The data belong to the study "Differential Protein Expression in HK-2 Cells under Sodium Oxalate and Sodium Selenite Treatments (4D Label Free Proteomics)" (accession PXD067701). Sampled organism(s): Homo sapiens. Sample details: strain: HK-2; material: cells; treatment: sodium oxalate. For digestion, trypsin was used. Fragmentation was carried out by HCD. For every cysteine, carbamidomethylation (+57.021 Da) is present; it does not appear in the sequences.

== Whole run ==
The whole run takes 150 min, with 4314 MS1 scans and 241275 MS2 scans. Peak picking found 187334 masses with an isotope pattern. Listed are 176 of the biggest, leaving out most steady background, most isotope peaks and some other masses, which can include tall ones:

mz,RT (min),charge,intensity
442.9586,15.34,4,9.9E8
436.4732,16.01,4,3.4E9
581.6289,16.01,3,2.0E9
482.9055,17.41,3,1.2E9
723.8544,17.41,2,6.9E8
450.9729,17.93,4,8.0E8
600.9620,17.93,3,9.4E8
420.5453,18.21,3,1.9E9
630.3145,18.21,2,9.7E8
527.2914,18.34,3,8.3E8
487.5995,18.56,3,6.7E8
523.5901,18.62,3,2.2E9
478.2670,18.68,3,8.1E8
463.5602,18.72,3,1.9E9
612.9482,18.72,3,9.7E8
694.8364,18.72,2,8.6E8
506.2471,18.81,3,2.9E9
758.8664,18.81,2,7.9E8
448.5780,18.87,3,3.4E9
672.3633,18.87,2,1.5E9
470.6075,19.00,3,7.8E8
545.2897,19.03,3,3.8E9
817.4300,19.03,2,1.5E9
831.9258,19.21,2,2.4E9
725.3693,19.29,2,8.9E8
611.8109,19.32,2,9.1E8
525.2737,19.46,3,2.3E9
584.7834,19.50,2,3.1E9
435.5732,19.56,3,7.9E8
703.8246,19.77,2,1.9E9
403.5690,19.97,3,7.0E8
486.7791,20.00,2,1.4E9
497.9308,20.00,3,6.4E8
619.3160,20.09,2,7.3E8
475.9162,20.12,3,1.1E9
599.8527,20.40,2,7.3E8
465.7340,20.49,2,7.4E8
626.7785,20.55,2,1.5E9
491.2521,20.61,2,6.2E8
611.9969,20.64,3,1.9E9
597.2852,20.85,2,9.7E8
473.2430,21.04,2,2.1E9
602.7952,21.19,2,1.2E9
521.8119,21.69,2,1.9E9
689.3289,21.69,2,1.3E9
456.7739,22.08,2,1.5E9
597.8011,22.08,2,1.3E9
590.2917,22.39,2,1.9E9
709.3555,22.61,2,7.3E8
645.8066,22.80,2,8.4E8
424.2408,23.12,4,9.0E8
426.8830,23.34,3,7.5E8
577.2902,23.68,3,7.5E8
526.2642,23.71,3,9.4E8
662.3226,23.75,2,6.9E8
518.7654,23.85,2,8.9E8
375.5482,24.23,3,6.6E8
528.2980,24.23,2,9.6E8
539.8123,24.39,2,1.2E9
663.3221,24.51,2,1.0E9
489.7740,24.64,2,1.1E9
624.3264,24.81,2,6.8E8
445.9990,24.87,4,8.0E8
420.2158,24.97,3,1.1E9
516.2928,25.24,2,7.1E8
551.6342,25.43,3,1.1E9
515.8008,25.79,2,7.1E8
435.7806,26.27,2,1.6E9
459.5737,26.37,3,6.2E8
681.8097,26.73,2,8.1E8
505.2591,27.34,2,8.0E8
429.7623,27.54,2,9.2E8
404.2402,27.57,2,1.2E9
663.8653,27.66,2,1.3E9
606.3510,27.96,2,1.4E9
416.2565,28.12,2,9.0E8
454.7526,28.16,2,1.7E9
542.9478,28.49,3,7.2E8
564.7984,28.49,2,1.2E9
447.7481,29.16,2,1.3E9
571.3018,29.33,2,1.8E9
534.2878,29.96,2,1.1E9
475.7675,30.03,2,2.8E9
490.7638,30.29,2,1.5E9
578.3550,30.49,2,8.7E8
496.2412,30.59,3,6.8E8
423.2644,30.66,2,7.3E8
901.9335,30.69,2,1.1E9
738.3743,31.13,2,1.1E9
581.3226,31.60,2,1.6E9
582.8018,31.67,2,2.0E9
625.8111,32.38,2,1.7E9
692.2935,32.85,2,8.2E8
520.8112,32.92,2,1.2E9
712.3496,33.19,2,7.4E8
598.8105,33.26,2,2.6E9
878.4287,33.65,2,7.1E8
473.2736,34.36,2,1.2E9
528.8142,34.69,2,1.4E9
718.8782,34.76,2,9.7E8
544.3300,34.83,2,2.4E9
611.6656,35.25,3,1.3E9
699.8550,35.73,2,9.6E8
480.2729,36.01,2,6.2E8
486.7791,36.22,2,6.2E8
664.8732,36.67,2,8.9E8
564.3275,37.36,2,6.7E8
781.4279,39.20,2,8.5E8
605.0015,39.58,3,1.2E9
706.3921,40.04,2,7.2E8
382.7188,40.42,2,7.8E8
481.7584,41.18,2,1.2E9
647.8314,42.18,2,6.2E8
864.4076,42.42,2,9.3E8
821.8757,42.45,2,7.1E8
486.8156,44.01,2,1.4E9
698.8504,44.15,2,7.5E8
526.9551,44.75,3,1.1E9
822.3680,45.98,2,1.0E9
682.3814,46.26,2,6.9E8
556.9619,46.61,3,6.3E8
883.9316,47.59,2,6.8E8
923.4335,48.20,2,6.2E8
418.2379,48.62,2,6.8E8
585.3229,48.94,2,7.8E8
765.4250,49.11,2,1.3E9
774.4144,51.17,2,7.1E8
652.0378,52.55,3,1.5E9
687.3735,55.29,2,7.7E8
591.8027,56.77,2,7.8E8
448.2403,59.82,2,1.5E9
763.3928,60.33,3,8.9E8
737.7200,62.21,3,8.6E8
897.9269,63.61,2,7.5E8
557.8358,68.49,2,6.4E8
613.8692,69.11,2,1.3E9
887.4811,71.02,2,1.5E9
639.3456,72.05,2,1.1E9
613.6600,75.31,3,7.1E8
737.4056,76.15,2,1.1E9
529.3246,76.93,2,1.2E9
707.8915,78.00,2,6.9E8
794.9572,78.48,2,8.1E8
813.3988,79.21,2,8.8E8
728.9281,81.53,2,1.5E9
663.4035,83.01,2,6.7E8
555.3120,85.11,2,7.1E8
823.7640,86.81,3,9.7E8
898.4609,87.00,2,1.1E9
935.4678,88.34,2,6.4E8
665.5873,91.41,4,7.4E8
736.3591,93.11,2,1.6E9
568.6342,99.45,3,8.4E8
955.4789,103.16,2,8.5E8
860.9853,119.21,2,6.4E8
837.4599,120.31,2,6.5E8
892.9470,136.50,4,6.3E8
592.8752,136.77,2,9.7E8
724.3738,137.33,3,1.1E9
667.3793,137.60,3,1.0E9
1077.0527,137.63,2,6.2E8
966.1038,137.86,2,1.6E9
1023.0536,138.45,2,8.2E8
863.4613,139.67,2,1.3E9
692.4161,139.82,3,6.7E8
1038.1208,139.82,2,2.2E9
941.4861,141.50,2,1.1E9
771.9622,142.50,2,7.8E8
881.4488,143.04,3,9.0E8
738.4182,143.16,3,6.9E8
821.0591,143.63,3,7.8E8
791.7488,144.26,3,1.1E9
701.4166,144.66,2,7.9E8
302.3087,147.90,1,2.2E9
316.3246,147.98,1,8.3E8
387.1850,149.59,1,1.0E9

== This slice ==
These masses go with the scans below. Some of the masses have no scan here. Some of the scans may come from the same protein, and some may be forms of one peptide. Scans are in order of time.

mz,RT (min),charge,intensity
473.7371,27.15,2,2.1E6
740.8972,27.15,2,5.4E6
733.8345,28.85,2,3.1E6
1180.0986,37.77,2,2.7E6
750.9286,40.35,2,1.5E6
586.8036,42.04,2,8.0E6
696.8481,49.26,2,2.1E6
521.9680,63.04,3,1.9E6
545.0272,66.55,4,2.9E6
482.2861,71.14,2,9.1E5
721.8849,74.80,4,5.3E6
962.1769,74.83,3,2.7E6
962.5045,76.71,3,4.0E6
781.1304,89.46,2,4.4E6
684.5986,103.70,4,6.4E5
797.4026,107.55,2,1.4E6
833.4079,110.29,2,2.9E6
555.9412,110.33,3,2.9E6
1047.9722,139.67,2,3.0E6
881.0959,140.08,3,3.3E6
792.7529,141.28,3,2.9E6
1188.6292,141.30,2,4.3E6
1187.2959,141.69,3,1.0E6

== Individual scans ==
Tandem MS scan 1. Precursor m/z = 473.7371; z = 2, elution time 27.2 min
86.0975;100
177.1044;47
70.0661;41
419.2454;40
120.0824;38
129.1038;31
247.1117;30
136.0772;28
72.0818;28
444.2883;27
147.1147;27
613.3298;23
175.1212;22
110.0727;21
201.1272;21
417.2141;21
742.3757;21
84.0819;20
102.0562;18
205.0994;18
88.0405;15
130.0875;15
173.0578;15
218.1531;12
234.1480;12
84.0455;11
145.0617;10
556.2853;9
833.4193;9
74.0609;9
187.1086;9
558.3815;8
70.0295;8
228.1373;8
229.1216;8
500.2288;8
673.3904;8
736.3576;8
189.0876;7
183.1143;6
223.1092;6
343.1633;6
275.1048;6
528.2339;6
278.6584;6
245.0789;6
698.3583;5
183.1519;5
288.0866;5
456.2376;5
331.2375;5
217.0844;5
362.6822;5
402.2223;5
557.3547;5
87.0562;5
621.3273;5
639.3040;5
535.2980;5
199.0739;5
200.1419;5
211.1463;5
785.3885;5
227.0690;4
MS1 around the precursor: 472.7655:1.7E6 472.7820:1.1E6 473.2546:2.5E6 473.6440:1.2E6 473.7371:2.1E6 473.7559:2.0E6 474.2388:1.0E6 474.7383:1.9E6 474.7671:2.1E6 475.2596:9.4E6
Assigned peaks:
| m/z | ion |
|---|---|
| 175.1212 | y1 +R |
| 419.2454 | y3 +PF |
| 278.6584 | y4^2 +H |
| 613.3298 | y5 +G |
| 742.3757 | y6 +E |
| 205.0994 | b2 +GF |
| 528.2339 | b5 +EGH |
| 402.2223 | y3-NH3 |
| 362.6822 | y6-H2O^2 |
| 177.1044 | a2 |
| 500.2288 | a5 |
| 70.0661 | Imm-P |
| 84.0455 | Imm-E-H2O |
| 102.0562 | Imm-E |
| 110.0727 | Imm-H |
| 120.0824 | Imm-F |
First choice: GFEGHPFR (confidence 0.99)
From: NADH dehydrogenase [ubiquinone] iron-sulfur protein 3, mitochondrial (NDUFS3, O75489)

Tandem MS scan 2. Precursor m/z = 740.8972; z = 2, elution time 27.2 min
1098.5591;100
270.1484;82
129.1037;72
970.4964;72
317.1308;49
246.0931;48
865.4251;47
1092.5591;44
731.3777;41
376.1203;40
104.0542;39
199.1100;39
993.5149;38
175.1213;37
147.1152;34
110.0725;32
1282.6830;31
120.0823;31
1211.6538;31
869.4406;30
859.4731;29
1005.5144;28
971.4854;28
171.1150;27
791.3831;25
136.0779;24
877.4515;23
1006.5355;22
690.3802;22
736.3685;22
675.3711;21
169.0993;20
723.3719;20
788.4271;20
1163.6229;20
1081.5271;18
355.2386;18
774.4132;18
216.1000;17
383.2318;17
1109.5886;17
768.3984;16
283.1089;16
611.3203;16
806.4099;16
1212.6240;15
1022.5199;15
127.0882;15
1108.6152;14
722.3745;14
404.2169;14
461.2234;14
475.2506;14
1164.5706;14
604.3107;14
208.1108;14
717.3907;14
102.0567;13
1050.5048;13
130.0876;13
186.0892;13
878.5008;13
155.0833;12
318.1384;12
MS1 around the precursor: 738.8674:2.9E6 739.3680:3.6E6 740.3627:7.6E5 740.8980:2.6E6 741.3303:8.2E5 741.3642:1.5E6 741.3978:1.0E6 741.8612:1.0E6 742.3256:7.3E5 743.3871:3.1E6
Assigned peaks:
| m/z | ion |
|---|---|
| 175.1213 | y1 +R |
| 768.3984 | y6 |
| 869.4406 | y7 +T |
| 970.4964 | y8 +T |
| 1098.5591 | y9 +Q |
| 1282.6830 | y11 +AI |
| 199.1100 | b2 +TP |
| 270.1484 | b3 +A |
| 383.2318 | b4 +I |
| 1081.5271 | y9-NH3 |
| 171.1150 | a2 |
| 355.2386 | a4 |
| 102.0567 | Imm-E |
| 136.0779 | Imm-Y |
First choice: TPAIQTTSTLYER (confidence 0.99)
From: Transmembrane protein 214 (TMEM214, Q6NUQ4)

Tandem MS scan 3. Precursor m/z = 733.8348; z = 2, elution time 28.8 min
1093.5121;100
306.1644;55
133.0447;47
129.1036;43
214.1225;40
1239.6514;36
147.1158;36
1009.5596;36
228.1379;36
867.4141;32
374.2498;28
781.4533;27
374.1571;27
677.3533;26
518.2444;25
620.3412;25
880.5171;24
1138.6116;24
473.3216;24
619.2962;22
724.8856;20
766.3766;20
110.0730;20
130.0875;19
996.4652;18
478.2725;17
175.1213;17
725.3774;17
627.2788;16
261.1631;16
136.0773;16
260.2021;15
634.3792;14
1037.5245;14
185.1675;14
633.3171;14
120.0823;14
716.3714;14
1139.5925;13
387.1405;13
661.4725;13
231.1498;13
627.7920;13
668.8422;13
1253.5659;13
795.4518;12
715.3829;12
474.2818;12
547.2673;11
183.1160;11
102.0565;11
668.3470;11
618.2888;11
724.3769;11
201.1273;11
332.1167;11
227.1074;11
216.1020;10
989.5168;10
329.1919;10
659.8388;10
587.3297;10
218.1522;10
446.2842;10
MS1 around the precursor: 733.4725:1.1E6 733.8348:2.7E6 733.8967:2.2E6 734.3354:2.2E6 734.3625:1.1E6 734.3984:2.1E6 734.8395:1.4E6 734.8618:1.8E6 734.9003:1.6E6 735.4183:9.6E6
Assigned peaks:
| m/z | ion |
|---|---|
| 175.1213 | y1 +R |
| 306.1644 | y2 +M |
| 518.2444 | y4 +PD |
| 619.2962 | y5 +T |
| 766.3766 | y6 +F |
| 867.4141 | y7 +T |
| 996.4652 | y8 +E |
| 1093.5121 | y9 +P |
| 547.2673 | y9^2 |
| 1253.5659 | y10 +C |
| 627.2788 | y10^2 |
| 214.1225 | b2 +VN |
| 374.1571 | b3 +C |
| 387.1405 | internal-CPE |
| 102.0565 | Imm-E |
| 120.0823 | Imm-F |
| 133.0447 | Imm-C(cam) |
First choice: VNCPETFTPDMR (confidence 0.99)
From: Pyruvate dehydrogenase phosphatase regulatory subunit, mitochondrial (PDPR, Q8NCN5)

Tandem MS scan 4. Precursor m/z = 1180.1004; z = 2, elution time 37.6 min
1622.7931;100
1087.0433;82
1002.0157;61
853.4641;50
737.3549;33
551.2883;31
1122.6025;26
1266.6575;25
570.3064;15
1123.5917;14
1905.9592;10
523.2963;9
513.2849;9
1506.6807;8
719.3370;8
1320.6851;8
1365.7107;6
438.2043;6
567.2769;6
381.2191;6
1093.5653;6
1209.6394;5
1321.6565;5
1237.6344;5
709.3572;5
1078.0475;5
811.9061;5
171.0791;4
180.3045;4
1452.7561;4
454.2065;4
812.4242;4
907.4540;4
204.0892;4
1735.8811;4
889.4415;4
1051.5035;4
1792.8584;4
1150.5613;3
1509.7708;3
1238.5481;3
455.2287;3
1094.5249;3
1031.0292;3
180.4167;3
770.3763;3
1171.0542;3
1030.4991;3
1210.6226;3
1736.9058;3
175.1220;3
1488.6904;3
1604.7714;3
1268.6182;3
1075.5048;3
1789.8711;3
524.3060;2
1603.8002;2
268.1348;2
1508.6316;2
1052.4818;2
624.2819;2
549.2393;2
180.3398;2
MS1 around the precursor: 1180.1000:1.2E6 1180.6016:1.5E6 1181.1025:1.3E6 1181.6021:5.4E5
Assigned peaks:
| m/z | ion |
|---|---|
| 175.1220 | y1 +R |
| 513.2849 | y5 |
| 570.3064 | y6 +G |
| 853.4641 | y9 +P[+15.9949]GI |
| 1122.6025 | y12 +P[+15.9949]GV |
| 1209.6394 | y13 +S |
| 1266.6575 | y14 +G |
| 1365.7107 | y15 +V |
| 1452.7561 | y16 +S |
| 1509.7708 | y17 +G |
| 1622.7931 | y18 +P[+15.9949] |
| 811.9061 | y18^2 |
| 1735.8811 | y19 +L |
| 1905.9592 | y21 +P[+15.9949]G |
| 1002.0157 | y22^2 +P |
| 1087.0433 | y24^2 +P[+15.9949]G |
| 737.3549 | b8 |
| 1150.5613 | b13 |
| 1506.6807 | b17 |
| 1789.8711 | b20 +P[+15.9949]GI |
| 1604.7714 | y18-H2O |
| 1078.0475 | y24-H2O^2 |
| 549.2393 | b6-H2O |
| 719.3370 | b8-H2O |
| 1075.5048 | b12-H2O |
| 1488.6904 | b17-H2O |
| 709.3572 | a8 |
| 1171.0542 | precursor-H2O^2 |
| 171.0791 | internal-P[+15.9949]G |
| 438.2043 | internal-P[+15.9949]GPP[+15.9949]G |
| 551.2883 | internal-P[+15.9949]GPP[+15.9949]GL |
First choice: GEP[+15.9949]GPP[+15.9949]GLP[+15.9949]GSVGSP[+15.9949]GVP[+15.9949]GIGPP[+15.9949]GAR (confidence 0.70); alternatively something else (confidence 0.30)
From: Collagen alpha-1(IV) chain (COL4A1, P02462), if the peptide is right

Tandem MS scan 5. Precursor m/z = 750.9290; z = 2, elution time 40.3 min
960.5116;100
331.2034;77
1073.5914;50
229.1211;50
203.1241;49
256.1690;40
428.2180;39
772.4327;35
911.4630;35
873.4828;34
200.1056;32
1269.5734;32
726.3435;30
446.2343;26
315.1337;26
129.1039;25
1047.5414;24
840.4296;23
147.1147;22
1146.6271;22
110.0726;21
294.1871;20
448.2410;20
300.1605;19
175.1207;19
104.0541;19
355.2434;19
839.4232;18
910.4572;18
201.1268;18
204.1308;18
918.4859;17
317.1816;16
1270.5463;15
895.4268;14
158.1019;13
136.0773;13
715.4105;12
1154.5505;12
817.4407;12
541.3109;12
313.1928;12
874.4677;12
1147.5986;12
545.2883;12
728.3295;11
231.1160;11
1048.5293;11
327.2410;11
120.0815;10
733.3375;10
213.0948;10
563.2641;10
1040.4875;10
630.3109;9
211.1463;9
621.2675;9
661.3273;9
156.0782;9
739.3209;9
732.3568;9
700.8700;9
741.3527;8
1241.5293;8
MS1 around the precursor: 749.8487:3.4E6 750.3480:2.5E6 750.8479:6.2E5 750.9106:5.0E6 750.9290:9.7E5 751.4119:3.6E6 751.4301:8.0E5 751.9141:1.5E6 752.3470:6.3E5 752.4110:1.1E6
Assigned peaks:
| m/z | ion |
|---|---|
| 147.1147 | y1 +K |
| 204.1308 | y2 +G |
| 873.4828 | y8 |
| 960.5116 | y9 +S |
| 200.1056 | b2 +QA |
| 541.3109 | b5 +RGK |
First choice: QARGKSWAGLELGK (confidence 0.90)
From: Semaphorin-3G (SEMA3G, Q9NS98)

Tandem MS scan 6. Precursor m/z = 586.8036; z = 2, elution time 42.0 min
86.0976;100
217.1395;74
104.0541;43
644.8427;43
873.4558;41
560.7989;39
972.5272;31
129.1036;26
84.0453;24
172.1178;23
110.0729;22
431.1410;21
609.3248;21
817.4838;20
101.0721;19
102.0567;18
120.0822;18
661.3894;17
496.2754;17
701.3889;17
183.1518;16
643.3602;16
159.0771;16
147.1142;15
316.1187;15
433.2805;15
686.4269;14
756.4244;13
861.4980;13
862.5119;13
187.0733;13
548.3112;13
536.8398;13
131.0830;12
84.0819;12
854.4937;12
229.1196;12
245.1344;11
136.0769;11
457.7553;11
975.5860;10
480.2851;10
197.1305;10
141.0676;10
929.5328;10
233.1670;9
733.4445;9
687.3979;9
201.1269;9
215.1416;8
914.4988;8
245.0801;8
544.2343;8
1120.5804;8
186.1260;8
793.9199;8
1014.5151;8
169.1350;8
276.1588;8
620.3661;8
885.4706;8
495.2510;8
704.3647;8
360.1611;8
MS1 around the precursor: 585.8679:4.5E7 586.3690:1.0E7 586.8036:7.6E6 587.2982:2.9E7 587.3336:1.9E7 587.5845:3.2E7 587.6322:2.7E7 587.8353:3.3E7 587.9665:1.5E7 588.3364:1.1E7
Assigned peaks:
| m/z | ion |
|---|---|
| 147.1142 | y1 +K |
| 480.2851 | y4 +GYL |
| 756.4244 | y6 +LY |
| 885.4706 | y7 +E |
| 1014.5151 | y8 +E |
| 159.0771 | b2 +GT |
| 129.1036 | y1-H2O |
| 141.0676 | b2-H2O |
| 131.0830 | a2 |
| 84.0453 | Imm-E-H2O |
| 84.0819 | Imm-K-NH3 |
| 86.0976 | Imm-L/I |
| 102.0567 | Imm-E |
| 136.0769 | Imm-Y |
First choice: GTEELYGYLK (confidence 0.80); alternatively something else (confidence 0.20)
From: Casein kinase II subunit alpha' (CSNK2A2, P19784), if the peptide is right

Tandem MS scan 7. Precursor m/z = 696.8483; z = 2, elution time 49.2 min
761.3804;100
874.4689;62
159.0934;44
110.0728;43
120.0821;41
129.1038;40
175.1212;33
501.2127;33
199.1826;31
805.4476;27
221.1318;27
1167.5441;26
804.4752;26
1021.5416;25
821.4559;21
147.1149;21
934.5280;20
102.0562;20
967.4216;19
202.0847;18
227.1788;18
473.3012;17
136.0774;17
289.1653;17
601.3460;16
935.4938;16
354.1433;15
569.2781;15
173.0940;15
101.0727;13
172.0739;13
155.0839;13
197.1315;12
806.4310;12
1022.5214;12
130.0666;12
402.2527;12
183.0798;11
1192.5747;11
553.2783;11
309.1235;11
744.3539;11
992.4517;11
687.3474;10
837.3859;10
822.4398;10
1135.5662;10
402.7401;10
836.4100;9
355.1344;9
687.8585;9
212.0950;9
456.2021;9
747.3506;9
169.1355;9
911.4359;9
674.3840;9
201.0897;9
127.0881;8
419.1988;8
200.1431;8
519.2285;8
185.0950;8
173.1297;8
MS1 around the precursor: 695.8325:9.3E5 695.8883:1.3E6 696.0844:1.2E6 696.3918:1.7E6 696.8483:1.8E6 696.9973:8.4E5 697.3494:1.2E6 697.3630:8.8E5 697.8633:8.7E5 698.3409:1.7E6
Assigned peaks:
| m/z | ion |
|---|---|
| 175.1212 | y1 +R |
| 289.1653 | y2 +N |
| 402.2527 | y3 +L |
| 601.3460 | y5 +QA |
| 761.3804 | y6 +C |
| 874.4689 | y7 +I |
| 1021.5416 | y8 +F |
| 1135.5662 | y9 +N |
| 201.0897 | b2 +EA |
| 519.2285 | b5 +GNF |
| 744.3539 | y6-NH3 |
| 183.0798 | b2-H2O |
| 354.1433 | b4-H2O |
| 355.1344 | b4-NH3 |
| 501.2127 | b5-H2O |
| 102.0562 | a1 |
| 173.0940 | a2 |
| 101.0727 | Imm-Q |
| 120.0821 | Imm-F |
First choice: EAGNFICQALNR (confidence 0.99)
From: Hydroxymethylglutaryl-CoA lyase, mitochondrial (HMGCL, P35914)

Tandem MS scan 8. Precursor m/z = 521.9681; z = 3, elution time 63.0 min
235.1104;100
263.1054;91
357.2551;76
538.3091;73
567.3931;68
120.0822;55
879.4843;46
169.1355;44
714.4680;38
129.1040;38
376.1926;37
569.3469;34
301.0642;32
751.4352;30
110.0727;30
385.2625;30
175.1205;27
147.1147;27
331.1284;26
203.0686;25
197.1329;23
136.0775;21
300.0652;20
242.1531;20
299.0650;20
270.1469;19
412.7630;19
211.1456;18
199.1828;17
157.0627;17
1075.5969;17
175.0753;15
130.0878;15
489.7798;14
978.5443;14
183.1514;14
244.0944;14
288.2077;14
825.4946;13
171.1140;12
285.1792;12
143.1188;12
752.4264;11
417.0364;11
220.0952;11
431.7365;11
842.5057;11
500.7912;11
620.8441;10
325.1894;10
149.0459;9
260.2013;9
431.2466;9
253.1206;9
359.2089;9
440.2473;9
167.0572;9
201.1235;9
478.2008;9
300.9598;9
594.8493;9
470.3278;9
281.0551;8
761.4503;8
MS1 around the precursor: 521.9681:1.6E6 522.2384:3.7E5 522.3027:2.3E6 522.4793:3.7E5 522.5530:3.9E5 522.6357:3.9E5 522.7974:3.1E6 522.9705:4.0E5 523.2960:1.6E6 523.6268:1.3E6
Assigned peaks:
| m/z | ion |
|---|---|
| 175.1205 | y1 +R |
| 288.2077 | y2 +I |
| 385.2625 | y3 +P |
| 751.4352 | y6 +TQH |
| 879.4843 | y7 +Q |
| 440.2473 | y7^2 |
| 978.5443 | y8 +V |
| 489.7798 | y8^2 |
| 1075.5969 | y9 +P |
| 538.3091 | y9^2 |
| 594.8493 | y10^2 +I |
| 263.1054 | b2 +DF |
| 376.1926 | b3 +L |
| 431.2466 | y7-H2O^2 |
| 431.7365 | y7-NH3^2 |
| 235.1104 | a2 |
| 183.1514 | internal-IP-CO |
| 211.1456 | internal-IP |
| 325.1894 | internal-PVQ |
| 110.0727 | Imm-H |
| 120.0822 | Imm-F |
First choice: DFLIPVQTQHPIR (confidence 0.99)
From: Glucose-6-phosphate isomerase (GPI, P06744)

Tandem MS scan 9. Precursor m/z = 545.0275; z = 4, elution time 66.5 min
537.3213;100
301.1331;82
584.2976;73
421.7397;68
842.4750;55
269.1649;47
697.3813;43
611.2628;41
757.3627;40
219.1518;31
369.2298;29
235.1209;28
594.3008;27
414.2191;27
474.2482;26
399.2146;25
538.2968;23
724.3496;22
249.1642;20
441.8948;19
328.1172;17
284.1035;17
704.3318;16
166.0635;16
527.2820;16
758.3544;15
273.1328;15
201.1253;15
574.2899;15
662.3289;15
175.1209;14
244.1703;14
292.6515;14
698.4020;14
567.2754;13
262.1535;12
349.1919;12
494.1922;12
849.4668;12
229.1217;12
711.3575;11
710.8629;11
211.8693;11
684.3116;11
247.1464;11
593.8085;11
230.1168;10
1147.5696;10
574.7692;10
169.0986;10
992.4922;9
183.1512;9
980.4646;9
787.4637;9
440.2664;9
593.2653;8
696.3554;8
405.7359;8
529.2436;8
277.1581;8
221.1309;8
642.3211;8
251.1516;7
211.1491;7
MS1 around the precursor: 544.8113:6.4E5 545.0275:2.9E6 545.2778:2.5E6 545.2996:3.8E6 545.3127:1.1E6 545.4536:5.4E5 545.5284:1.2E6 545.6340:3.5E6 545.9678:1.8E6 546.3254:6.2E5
Assigned peaks:
| m/z | ion |
|---|---|
| 175.1209 | y1 +R |
| 262.1535 | y2 +S |
| 399.2146 | y3 +H |
| 527.2820 | y4 +Q |
| 584.2976 | y5 +G |
| 292.6515 | y5^2 |
| 697.3813 | y6 +L |
| 349.1919 | y6^2 |
| 405.7359 | y7^2 +I |
| 593.8085 | y10^2 +FND |
| 662.3289 | y11^2 +H |
| 441.8948 | y11^3 |
| 710.8629 | y12^2 +P |
| 474.2482 | y12^3 |
| 301.1331 | b2 +YH |
| 414.2191 | b3 +I |
| 529.2436 | b4 +D |
| 642.3211 | b5 +L |
| 757.3627 | b6 +D |
| 684.3116 | b11^2 |
| 567.2754 | y5-NH3 |
| 273.1328 | a2 |
| 611.2628 | internal-PHFND |
| 724.3496 | internal-PHFNDI |
First choice: YHIDLDPHFNDILGQHSR (confidence 0.99)
From: Casein kinase II subunit alpha' (CSNK2A2, P19784)

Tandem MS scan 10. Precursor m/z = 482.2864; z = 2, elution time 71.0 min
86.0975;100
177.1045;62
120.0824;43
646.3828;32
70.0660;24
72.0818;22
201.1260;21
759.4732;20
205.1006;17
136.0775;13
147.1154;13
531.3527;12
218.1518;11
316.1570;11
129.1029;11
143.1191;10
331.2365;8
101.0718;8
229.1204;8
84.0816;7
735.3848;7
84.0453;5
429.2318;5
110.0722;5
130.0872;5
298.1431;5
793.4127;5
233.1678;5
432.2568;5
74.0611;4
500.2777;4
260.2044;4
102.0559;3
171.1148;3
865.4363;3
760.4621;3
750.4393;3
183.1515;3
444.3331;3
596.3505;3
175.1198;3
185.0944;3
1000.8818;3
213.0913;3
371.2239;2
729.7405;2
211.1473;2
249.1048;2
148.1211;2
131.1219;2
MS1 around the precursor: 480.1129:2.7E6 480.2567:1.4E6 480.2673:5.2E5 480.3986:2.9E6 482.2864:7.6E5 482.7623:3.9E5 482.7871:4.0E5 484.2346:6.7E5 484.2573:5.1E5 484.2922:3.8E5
Assigned peaks:
| m/z | ion |
|---|---|
| 147.1154 | y1 +K |
| 218.1518 | y2 +A |
| 331.2365 | y3 +I |
| 531.3527 | y5 +SI |
| 646.3828 | y6 +D |
| 759.4732 | y7 +I |
| 205.1006 | b2 +GF |
| 129.1029 | y1-H2O |
| 130.0872 | y1-NH3 |
| 201.1260 | y2-NH3 |
| 371.2239 | y7-H2O^2 |
| 177.1045 | a2 |
| 229.1204 | internal-ID |
| 84.0816 | Imm-K-NH3 |
| 86.0975 | Imm-L/I |
| 120.0824 | Imm-F |
First choice: GFIDSIIAK (confidence 0.99)
From: ATP-binding cassette sub-family D member 3 (ABCD3, P28288)

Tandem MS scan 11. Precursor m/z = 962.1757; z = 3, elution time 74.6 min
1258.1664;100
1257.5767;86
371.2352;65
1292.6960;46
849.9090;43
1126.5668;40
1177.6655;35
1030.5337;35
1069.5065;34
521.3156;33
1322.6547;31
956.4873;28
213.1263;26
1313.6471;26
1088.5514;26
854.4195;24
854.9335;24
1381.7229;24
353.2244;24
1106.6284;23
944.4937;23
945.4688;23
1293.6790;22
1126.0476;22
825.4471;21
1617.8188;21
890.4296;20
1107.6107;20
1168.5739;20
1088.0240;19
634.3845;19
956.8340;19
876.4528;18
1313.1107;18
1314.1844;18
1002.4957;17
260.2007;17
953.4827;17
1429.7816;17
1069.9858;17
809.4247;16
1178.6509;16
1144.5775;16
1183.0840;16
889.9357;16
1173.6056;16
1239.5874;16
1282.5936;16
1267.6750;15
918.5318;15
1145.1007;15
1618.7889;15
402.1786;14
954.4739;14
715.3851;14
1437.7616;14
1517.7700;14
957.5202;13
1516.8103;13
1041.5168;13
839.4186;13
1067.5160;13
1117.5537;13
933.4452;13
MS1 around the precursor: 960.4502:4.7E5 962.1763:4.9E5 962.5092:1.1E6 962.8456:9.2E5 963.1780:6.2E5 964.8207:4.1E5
Assigned peaks:
| m/z | ion |
|---|---|
| 260.2007 | y2 +IK |
| 521.3156 | y4 +NF |
| 634.3845 | y5 +I |
| 918.5318 | y8 +NGL |
| 1106.6284 | y10 +ST |
| 1177.6655 | y11 +A |
| 1292.6960 | y12 +D |
| 1429.7816 | y13 +H |
| 715.3851 | y13^2 |
| 1516.8103 | y14 +S |
| 1617.8188 | y15 +T |
| 809.4247 | y15^2 |
| 1030.5337 | y20^2 |
| 1088.0240 | y21^2 +D |
| 1144.5775 | y22^2 +L |
| 371.2352 | b3 +KIE |
| 825.4471 | b7 |
| 1168.5739 | b11 |
| 1267.6750 | b12 +V |
| 854.4195 | b16^2 |
| 889.9357 | b17^2 +A |
| 933.4452 | b18^2 +S |
| 1069.5065 | b21^2 +TNG |
| 1126.0476 | b22^2 +L |
| 1239.5874 | b24^2 +IN |
| 1313.6471 | y25-NH3^2 |
| 353.2244 | b3-H2O |
| 1117.5537 | b22-NH3^2 |
| 1173.6056 | b23-H2O^2 |
| 956.4873 | precursor-NH3^3 |
| 890.4296 | b17^2 M+1 |
First choice: KIEPELDGSAQVTSHDASTNGLINFIK (confidence 0.99)
From: Glucose-6-phosphate isomerase (GPI, P06744)

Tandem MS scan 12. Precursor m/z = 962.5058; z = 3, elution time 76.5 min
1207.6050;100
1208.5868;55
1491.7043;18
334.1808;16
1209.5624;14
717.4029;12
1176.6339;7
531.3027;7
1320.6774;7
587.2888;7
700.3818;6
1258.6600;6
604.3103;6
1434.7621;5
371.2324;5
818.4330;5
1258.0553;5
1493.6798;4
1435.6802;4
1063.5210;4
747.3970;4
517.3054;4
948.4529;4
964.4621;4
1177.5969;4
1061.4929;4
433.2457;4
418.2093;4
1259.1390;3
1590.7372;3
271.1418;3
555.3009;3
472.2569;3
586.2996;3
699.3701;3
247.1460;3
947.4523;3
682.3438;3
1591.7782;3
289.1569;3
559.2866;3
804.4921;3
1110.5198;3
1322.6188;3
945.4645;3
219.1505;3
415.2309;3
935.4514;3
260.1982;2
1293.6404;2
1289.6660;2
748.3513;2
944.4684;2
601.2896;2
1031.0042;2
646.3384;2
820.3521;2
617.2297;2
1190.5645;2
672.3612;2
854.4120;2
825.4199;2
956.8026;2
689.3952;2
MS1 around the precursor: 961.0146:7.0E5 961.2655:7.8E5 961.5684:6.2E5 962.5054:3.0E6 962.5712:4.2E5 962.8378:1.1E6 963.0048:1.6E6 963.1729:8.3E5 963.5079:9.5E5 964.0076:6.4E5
Assigned peaks:
| m/z | ion |
|---|---|
| 260.1982 | y2 +IK |
| 804.4921 | y7 |
| 1293.6404 | y12 |
| 1031.0042 | y20^2 |
| 1209.5624 | y23^2 +ELD |
| 1322.6188 | y25^2 +EP |
| 371.2324 | b3 +KIE |
| 825.4199 | b7 |
| 854.4120 | b16^2 |
| 1061.4929 | b21-NH3^2 |
| 956.8026 | precursor-NH3^3 |
First choice: KIEPELDGSAQVTSHDASTN[+0.9840]GLINFIK (confidence 0.25); alternatively something else (confidence 0.75)
From: Glucose-6-phosphate isomerase (GPI, P06744), if the peptide is right

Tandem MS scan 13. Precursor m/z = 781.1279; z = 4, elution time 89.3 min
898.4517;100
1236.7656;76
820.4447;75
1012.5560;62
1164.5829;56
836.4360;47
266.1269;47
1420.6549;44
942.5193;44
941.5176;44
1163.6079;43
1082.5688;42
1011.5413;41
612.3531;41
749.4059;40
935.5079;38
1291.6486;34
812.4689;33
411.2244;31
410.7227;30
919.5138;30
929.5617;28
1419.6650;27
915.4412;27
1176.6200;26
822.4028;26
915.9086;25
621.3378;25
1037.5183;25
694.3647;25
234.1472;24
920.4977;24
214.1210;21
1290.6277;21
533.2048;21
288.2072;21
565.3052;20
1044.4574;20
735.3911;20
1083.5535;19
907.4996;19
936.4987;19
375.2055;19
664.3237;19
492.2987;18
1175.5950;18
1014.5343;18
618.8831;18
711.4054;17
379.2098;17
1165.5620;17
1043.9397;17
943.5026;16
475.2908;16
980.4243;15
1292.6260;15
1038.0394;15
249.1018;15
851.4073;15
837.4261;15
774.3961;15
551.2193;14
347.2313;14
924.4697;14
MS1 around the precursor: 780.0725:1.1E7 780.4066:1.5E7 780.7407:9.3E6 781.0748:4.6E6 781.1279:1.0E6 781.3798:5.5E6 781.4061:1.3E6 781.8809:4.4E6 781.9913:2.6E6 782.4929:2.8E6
Assigned peaks:
| m/z | ion |
|---|---|
| 735.3911 | y6 |
| 836.4360 | y7 +T |
| 935.5079 | y8 +V |
| 915.9086 | b16^2 |
| 980.4243 | b17^2 +E |
| 1044.4574 | b18^2 +Q |
First choice: HVCLGFVHN[+0.9840]FSEDTGEEQVVTADFINR (confidence 0.50); alternatively something else (confidence 0.50)
From: Pyruvate dehydrogenase phosphatase regulatory subunit, mitochondrial (PDPR, Q8NCN5), if the peptide is right

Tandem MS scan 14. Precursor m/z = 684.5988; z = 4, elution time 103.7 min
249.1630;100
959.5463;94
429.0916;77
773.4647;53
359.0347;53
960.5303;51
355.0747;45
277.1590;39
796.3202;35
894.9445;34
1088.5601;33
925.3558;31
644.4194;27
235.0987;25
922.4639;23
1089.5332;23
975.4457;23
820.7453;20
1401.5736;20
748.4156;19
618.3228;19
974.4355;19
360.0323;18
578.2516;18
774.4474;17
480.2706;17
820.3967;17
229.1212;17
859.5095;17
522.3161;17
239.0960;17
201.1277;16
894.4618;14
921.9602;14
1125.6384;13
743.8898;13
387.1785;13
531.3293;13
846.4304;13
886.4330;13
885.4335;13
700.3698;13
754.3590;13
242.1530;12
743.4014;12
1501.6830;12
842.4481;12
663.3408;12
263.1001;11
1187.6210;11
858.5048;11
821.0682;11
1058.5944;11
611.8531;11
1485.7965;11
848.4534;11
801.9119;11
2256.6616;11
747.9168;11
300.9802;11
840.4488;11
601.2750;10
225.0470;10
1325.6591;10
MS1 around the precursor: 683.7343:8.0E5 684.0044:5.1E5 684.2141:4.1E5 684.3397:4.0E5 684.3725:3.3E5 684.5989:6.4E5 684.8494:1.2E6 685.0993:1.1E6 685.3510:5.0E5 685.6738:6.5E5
Assigned peaks:
| m/z | ion |
|---|---|
| 531.3293 | y4 |
| 644.4194 | y5 +L |
| 773.4647 | y6 +E |
| 959.5463 | y7 +W |
| 480.2706 | y7^2 |
| 1485.7965 | y12 |
| 743.4014 | y12^2 |
| 921.9602 | y15^2 +HGY |
| 277.1590 | b2 +YL |
| 249.1630 | a2 |
| 922.4639 | y15^2 M+1 |
First choice: YLAEWMVHGYPSENVWELDLKR (confidence 0.90)
From: Pyruvate dehydrogenase phosphatase regulatory subunit, mitochondrial (PDPR, Q8NCN5)

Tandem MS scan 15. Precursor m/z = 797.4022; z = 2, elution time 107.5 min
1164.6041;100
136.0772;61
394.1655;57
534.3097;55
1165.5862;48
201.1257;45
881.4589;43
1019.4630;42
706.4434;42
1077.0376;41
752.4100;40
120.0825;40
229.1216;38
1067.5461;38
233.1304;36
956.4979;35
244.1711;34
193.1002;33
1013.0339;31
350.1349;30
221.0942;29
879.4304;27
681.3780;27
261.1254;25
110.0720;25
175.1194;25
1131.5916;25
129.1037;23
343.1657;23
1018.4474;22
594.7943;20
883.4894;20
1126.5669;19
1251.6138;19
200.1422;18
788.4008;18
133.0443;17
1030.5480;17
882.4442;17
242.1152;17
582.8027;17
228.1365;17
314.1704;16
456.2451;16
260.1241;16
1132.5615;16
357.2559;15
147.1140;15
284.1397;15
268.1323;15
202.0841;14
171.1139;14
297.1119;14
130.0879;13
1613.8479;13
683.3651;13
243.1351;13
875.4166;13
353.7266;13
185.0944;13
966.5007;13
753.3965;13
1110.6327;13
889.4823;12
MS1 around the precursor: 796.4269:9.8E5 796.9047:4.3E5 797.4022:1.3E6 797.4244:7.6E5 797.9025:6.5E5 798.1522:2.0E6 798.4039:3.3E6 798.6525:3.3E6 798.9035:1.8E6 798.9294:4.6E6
Assigned peaks:
| m/z | ion |
|---|---|
| 175.1194 | y1 +R |
| 534.3097 | y4 +PVY |
| 681.3780 | y5 +F |
| 752.4100 | y6 +A |
| 881.4589 | y7 +E |
| 1067.5461 | y8 +W |
| 1164.6041 | y9 +P |
| 582.8027 | y9^2 |
| 1251.6138 | y10 +S |
| 229.1216 | b2 +DL |
| 343.1657 | b3 +N |
| 201.1257 | a2 |
| 788.4008 | precursor-H2O^2 |
| 120.0825 | Imm-F |
| 136.0772 | Imm-Y |
First choice: DLNSPWEAFPVYR (confidence 0.99)
From: NADH dehydrogenase [ubiquinone] iron-sulfur protein 3, mitochondrial (NDUFS3, O75489)

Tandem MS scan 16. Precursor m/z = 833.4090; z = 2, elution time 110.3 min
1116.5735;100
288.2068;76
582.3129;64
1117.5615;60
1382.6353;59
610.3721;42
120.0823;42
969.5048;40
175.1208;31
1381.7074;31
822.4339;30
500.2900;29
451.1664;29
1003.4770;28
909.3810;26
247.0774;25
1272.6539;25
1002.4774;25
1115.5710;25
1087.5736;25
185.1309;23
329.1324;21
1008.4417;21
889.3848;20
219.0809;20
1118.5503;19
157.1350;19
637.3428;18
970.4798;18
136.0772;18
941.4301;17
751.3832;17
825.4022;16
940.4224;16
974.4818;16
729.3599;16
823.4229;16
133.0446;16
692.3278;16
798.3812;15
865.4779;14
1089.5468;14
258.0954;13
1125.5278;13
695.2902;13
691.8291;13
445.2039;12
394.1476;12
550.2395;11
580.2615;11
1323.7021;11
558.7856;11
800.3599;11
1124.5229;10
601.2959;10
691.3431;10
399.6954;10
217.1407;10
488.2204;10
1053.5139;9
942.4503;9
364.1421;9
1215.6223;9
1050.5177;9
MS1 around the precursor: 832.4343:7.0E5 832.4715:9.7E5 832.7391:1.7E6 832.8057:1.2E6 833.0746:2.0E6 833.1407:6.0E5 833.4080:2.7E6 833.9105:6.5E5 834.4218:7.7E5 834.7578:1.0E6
Assigned peaks:
| m/z | ion |
|---|---|
| 175.1208 | y1 +R |
| 288.2068 | y2 +L |
| 500.2900 | y4 +PD |
| 637.3428 | y5 +H |
| 751.3832 | y6 +N |
| 822.4339 | y7 +A |
| 969.5048 | y8 +F |
| 1116.5735 | y9 +F |
| 558.7856 | y9^2 |
| 1215.6223 | y10 +V |
| 1272.6539 | y11 +G |
| 247.0774 | b2 +DM |
| 394.1476 | b3 +F |
| 451.1664 | b4 +G |
| 550.2395 | b5 +V |
| 219.0809 | a2 |
| 120.0823 | Imm-F |
First choice: DMFGVFFANHPDLR (confidence 0.99)
From: NADH dehydrogenase [ubiquinone] iron-sulfur protein 3, mitochondrial (NDUFS3, O75489)

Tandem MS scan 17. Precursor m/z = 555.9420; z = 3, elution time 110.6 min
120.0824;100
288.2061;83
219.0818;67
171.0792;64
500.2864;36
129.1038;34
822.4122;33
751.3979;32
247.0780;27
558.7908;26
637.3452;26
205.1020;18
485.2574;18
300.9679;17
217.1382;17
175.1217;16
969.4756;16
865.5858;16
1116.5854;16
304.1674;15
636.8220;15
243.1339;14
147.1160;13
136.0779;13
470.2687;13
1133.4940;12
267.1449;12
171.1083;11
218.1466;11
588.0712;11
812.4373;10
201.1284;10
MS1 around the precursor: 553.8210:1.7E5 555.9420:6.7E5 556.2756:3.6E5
The same neutral mass as scan 16, in a different charge state and at about the same time. Recurring here: scan 16's b2, y1, y2, y4, y5, y6, y9 and y9^2.
Assigned peaks:
| m/z | ion |
|---|---|
| 175.1217 | y1 +R |
| 288.2061 | y2 +L |
| 500.2864 | y4 +PD |
| 637.3452 | y5 +H |
| 751.3979 | y6 +N |
| 822.4122 | y7 +A |
| 969.4756 | y8 +F |
| 485.2574 | y8^2 |
| 1116.5854 | y9 +F |
| 558.7908 | y9^2 |
| 636.8220 | y11^2 +GV |
| 247.0780 | b2 +DM |
| 219.0818 | a2 |
| 304.1674 | internal-FGV |
| 120.0824 | Imm-F |
First choice: DMFGVFFANHPDLR (confidence 0.99)
From: NADH dehydrogenase [ubiquinone] iron-sulfur protein 3, mitochondrial (NDUFS3, O75489)

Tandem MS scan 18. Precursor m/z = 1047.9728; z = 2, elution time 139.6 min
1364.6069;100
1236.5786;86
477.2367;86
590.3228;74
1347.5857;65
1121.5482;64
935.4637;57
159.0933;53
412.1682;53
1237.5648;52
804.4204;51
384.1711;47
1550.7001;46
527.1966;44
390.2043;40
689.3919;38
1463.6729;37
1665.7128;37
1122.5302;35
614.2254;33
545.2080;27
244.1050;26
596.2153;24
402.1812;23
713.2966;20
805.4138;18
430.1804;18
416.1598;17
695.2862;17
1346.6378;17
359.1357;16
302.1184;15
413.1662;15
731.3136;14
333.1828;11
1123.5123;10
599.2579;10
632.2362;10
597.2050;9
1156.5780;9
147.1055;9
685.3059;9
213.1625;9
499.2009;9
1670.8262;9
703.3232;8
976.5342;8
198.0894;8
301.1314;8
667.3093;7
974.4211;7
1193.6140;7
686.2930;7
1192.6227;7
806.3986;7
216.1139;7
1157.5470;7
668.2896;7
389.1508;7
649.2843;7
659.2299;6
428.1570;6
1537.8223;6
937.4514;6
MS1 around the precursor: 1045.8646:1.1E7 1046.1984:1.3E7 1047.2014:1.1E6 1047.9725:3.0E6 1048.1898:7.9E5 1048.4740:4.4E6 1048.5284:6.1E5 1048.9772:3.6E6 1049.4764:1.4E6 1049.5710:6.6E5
Assigned peaks:
| m/z | ion |
|---|---|
| 333.1828 | y3 +GEK |
| 390.2043 | y4 +G |
| 477.2367 | y5 +S |
| 590.3228 | y6 +L |
| 689.3919 | y7 +V |
| 804.4204 | y8 +D |
| 935.4637 | y9 +M |
| 1121.5482 | y10 +W |
| 1236.5786 | y11 +D |
| 1364.6069 | y12 +Q |
| 1463.6729 | y13 +V |
| 430.1804 | b4 |
| 545.2080 | b5 +D |
| 632.2362 | b6 +S |
| 731.3136 | b7 +V |
| 1346.6378 | y12-H2O |
| 1347.5857 | y12-NH3 |
| 974.4211 | y18-H2O^2 |
| 412.1682 | b4-H2O |
| 527.1966 | b5-H2O |
| 614.2254 | b6-H2O |
| 713.2966 | b7-H2O |
| 402.1812 | a4 |
| 213.1625 | internal-VL |
| 301.1314 | internal-GGW |
| 302.1184 | internal-WD |
| 389.1508 | internal-WDS |
| 416.1598 | internal-GGWD |
| 159.0933 | Imm-W |
First choice: EGGWDSVQDWMDVLSGGEK (confidence 0.99)
From: ATP-binding cassette sub-family D member 3 (ABCD3, P28288)

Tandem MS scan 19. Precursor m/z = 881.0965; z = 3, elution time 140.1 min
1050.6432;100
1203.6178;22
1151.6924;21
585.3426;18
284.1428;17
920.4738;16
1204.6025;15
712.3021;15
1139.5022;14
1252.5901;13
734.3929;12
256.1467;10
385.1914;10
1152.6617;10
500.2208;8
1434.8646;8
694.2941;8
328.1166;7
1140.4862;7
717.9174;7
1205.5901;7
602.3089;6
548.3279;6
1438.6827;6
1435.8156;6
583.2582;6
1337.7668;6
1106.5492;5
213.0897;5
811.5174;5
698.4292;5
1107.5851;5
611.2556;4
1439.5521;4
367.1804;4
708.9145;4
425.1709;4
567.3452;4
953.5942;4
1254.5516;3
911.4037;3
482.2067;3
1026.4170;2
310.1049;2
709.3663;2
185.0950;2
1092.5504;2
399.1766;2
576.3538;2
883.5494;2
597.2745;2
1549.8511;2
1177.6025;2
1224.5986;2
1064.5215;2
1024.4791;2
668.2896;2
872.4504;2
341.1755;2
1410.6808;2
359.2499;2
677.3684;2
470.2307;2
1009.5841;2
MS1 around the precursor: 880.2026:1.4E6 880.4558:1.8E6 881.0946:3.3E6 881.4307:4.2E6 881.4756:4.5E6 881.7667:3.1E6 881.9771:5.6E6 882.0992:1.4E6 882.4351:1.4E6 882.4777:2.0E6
Assigned peaks:
| m/z | ion |
|---|---|
| 548.3279 | y4 |
| 677.3684 | y5 +E |
| 734.3929 | y6 +G |
| 920.4738 | y7 +W |
| 1106.5492 | y8 +W |
| 1203.6178 | y9 +P |
| 602.3089 | y9^2 |
| 1024.4791 | y16^2 |
| 911.4037 | b8 |
| 1139.5022 | b10 +LD |
| 1252.5901 | b11 +L |
| 1438.6827 | b12 +W |
| 1224.5986 | a11 |
| 1410.6808 | a12 |
First choice: ILDDHDSDLDLWPWWGEPIYR (confidence 0.90)
From: Pyruvate dehydrogenase phosphatase regulatory subunit, mitochondrial (PDPR, Q8NCN5)

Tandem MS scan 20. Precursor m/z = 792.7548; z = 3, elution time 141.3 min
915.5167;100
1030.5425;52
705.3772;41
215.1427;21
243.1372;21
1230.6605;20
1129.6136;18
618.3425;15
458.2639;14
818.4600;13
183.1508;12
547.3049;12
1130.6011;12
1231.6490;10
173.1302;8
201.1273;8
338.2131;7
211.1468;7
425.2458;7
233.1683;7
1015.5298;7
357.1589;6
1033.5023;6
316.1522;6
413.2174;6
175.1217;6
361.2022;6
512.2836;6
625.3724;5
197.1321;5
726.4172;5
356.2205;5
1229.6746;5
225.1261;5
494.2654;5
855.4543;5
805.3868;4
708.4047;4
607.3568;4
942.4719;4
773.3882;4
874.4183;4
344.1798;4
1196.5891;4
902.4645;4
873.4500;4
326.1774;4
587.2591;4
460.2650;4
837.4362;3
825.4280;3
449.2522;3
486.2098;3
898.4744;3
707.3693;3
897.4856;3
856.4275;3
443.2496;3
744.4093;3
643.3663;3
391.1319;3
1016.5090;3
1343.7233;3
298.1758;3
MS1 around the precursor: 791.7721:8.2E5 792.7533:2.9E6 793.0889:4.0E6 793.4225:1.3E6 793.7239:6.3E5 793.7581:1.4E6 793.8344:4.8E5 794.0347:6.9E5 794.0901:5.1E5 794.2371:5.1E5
Assigned peaks:
| m/z | ion |
|---|---|
| 175.1217 | y1 +R |
| 361.2022 | y2 +W |
| 460.2650 | y3 +V |
| 547.3049 | y4 +S |
| 618.3425 | y5 +A |
| 705.3772 | y6 +S |
| 818.4600 | y7 +L |
| 915.5167 | y8 +P |
| 458.2639 | y8^2 |
| 1030.5425 | y9 +D |
| 1129.6136 | y10 +V |
| 1230.6605 | y11 +T |
| 1343.7233 | y12 +L |
| 243.1372 | b2 +EL |
| 356.2205 | b3 +L |
| 443.2496 | b4 +S |
| 643.3663 | b6 +SL |
| 744.4093 | b7 +T |
| 873.4500 | b8 +E |
| 1033.5023 | b9 +C |
| 344.1798 | y6-H2O^2 |
| 897.4856 | y8-H2O |
| 898.4744 | y8-NH3 |
| 449.2522 | y8-H2O^2 |
| 225.1261 | b2-H2O |
| 338.2131 | b3-H2O |
| 425.2458 | b4-H2O |
| 512.2836 | b5-H2O |
| 625.3724 | b6-H2O |
| 726.4172 | b7-H2O |
| 855.4543 | b8-H2O |
| 215.1427 | a2 |
| 173.1302 | internal-LS-CO |
| 183.1508 | internal-PL-CO |
| 201.1273 | internal-LS |
| 211.1468 | internal-PL |
| 316.1522 | internal-TVD |
| 326.1774 | internal-DPL |
| 391.1319 | internal-TEC |
First choice: ELLSSLTECLTVDPLSASVWR (confidence 0.99)
From: Transmembrane protein 214 (TMEM214, Q6NUQ4)

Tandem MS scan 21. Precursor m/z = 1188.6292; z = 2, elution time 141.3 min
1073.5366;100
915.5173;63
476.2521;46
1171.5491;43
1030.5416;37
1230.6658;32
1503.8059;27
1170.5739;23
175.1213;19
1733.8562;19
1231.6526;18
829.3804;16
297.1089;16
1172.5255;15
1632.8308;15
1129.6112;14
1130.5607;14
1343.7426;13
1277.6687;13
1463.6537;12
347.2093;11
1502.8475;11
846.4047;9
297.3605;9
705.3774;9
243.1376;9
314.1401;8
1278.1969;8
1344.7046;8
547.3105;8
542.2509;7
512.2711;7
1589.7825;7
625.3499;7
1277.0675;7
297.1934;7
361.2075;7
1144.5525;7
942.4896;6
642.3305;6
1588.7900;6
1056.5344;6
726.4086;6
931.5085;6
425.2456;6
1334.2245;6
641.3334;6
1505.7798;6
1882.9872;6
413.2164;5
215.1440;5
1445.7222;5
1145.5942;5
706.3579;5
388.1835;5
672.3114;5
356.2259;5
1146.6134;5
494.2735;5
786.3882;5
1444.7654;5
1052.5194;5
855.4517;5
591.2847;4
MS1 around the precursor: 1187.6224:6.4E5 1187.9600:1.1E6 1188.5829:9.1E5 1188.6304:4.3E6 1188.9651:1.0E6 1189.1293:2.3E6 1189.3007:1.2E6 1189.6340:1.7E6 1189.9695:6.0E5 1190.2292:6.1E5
The same neutral mass as scan 20, at another charge and at about the same time. The peaks in common include scan 20's y2, y4, y6, y8, y9, y10, y11 and y12.
Assigned peaks:
| m/z | ion |
|---|---|
| 175.1213 | y1 +R |
| 361.2075 | y2 +W |
| 547.3105 | y4 +SV |
| 705.3774 | y6 +SA |
| 915.5173 | y8 +PL |
| 1030.5416 | y9 +D |
| 1129.6112 | y10 +V |
| 1230.6658 | y11 +T |
| 1343.7426 | y12 +L |
| 1632.8308 | y14 +EC |
| 1733.8562 | y15 +T |
| 243.1376 | b2 +EL |
| 356.2259 | b3 +L |
| 425.2456 | b4-H2O |
| 512.2711 | b5-H2O |
| 726.4086 | b7-H2O |
| 855.4517 | b8-H2O |
| 215.1440 | a2 |
First choice: ELLSSLTECLTVDPLSASVWR (confidence 0.99)
From: Transmembrane protein 214 (TMEM214, Q6NUQ4)

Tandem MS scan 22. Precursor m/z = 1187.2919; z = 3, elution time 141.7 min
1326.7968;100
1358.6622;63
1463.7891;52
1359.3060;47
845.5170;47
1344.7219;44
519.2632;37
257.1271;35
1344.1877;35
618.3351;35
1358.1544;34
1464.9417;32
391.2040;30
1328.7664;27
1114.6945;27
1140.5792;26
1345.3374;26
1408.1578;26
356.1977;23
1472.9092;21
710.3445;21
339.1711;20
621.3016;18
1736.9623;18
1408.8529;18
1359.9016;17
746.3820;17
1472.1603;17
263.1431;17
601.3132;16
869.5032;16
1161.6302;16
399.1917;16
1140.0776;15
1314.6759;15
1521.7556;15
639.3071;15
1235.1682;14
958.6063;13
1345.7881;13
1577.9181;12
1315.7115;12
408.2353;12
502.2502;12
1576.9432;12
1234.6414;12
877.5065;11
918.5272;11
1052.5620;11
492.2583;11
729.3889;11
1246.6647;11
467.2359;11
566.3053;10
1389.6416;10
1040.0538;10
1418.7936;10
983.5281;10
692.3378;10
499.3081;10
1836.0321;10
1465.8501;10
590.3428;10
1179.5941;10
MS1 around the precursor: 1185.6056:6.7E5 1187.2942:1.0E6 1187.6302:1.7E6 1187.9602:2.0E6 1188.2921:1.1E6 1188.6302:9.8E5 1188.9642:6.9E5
Assigned peaks:
| m/z | ion |
|---|---|
| 845.5170 | y7 |
| 958.6063 | y8 +I |
| 1114.6945 | y10 +GV |
| 1326.7968 | y12 +PD |
| 1576.9432 | y14 +IH |
| 1736.9623 | y15 +C |
| 1836.0321 | y16 +V |
| 918.5272 | y16^2 |
| 1234.6414 | y21^2 |
| 1314.6759 | y22^2 +C |
| 263.1431 | b2 +YV |
| 391.2040 | b3 +Q |
| 519.2632 | b4 +Q |
| 618.3351 | b5 +V |
| 746.3820 | b6 +Q |
| 1358.1544 | b23^2 |
| 601.3132 | b5-NH3 |
| 356.1977 | internal-VQQ |
| 1358.6622 | b23^2 M+1 |
First choice: YVQQVQVSCFNELEVCIHPDGVIPVLTFLR (confidence 0.90)
From: NADH dehydrogenase [ubiquinone] iron-sulfur protein 3, mitochondrial (NDUFS3, O75489)

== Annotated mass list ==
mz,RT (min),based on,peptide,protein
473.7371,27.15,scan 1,GFEGHPFR,NDUFS3
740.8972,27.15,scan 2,TPAIQTTSTLYER,TMEM214
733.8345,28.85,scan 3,VNCPETFTPDMR,PDPR
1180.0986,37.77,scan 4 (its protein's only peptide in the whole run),GEP[+15.9949]GPP[+15.9949]GLP[+15.9949]GSVGSP[+15.9949]GVP[+15.9949]GIGPP[+15.9949]GAR (uncertain),"COL4A1, if the peptide is right (rests on one peptide)"
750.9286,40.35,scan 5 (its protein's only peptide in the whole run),QARGKSWAGLELGK,SEMA3G (rests on one peptide)
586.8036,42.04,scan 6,GTEELYGYLK (uncertain),"CSNK2A2, if the peptide is right"
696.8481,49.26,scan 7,EAGNFICQALNR,HMGCL
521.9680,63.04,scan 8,DFLIPVQTQHPIR,GPI
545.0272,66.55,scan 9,YHIDLDPHFNDILGQHSR,CSNK2A2
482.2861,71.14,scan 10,GFIDSIIAK,ABCD3
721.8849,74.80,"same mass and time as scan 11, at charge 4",KIEPELDGSAQVTSHDASTNGLINFIK,GPI
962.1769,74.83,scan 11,KIEPELDGSAQVTSHDASTNGLINFIK,GPI
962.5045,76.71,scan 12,KIEPELDGSAQVTSHDASTN[+0.9840]GLINFIK (only a guess),"GPI, if the peptide is right"
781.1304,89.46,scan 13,HVCLGFVHN[+0.9840]FSEDTGEEQVVTADFINR (only a guess),"PDPR, if the peptide is right"
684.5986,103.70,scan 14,YLAEWMVHGYPSENVWELDLKR,PDPR
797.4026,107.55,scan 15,DLNSPWEAFPVYR,NDUFS3
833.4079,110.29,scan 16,DMFGVFFANHPDLR,NDUFS3
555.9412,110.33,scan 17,DMFGVFFANHPDLR,NDUFS3
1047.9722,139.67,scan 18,EGGWDSVQDWMDVLSGGEK,ABCD3
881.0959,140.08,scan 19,ILDDHDSDLDLWPWWGEPIYR,PDPR
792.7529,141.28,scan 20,ELLSSLTECLTVDPLSASVWR,TMEM214
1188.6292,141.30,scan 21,ELLSSLTECLTVDPLSASVWR,TMEM214
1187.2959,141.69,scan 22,YVQQVQVSCFNELEVCIHPDGVIPVLTFLR,NDUFS3

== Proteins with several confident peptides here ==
- Scans 1, 15, 16, 17 and 22: 4 peptides of NADH dehydrogenase [ubiquinone] iron-sulfur protein 3, mitochondrial (NDUFS3, O75489). These scans cover residues 72-101, 172-185, 192-199 and 234-246 of its 264 residues.
- Scans 2, 20 and 21: 2 peptides of Transmembrane protein 214 (TMEM214, Q6NUQ4). These scans cover residues 50-62 and 384-404 of its 689 residues.
- Scans 3, 14 and 19: 3 peptides of Pyruvate dehydrogenase phosphatase regulatory subunit, mitochondrial (PDPR, Q8NCN5). These scans cover residues 355-366, 398-419 and 771-791 of its 879 residues. Scan 13 may belong here too.
- Scans 8 and 11: 2 peptides of Glucose-6-phosphate isomerase (GPI, P06744). These scans cover residues 405-417 and 524-550 of its 558 residues. Scan 12 may belong here too.
- Scans 10 and 18: 2 peptides of ATP-binding cassette sub-family D member 3 (ABCD3, P28288). These scans cover residues 314-322 and 558-576 of its 659 residues.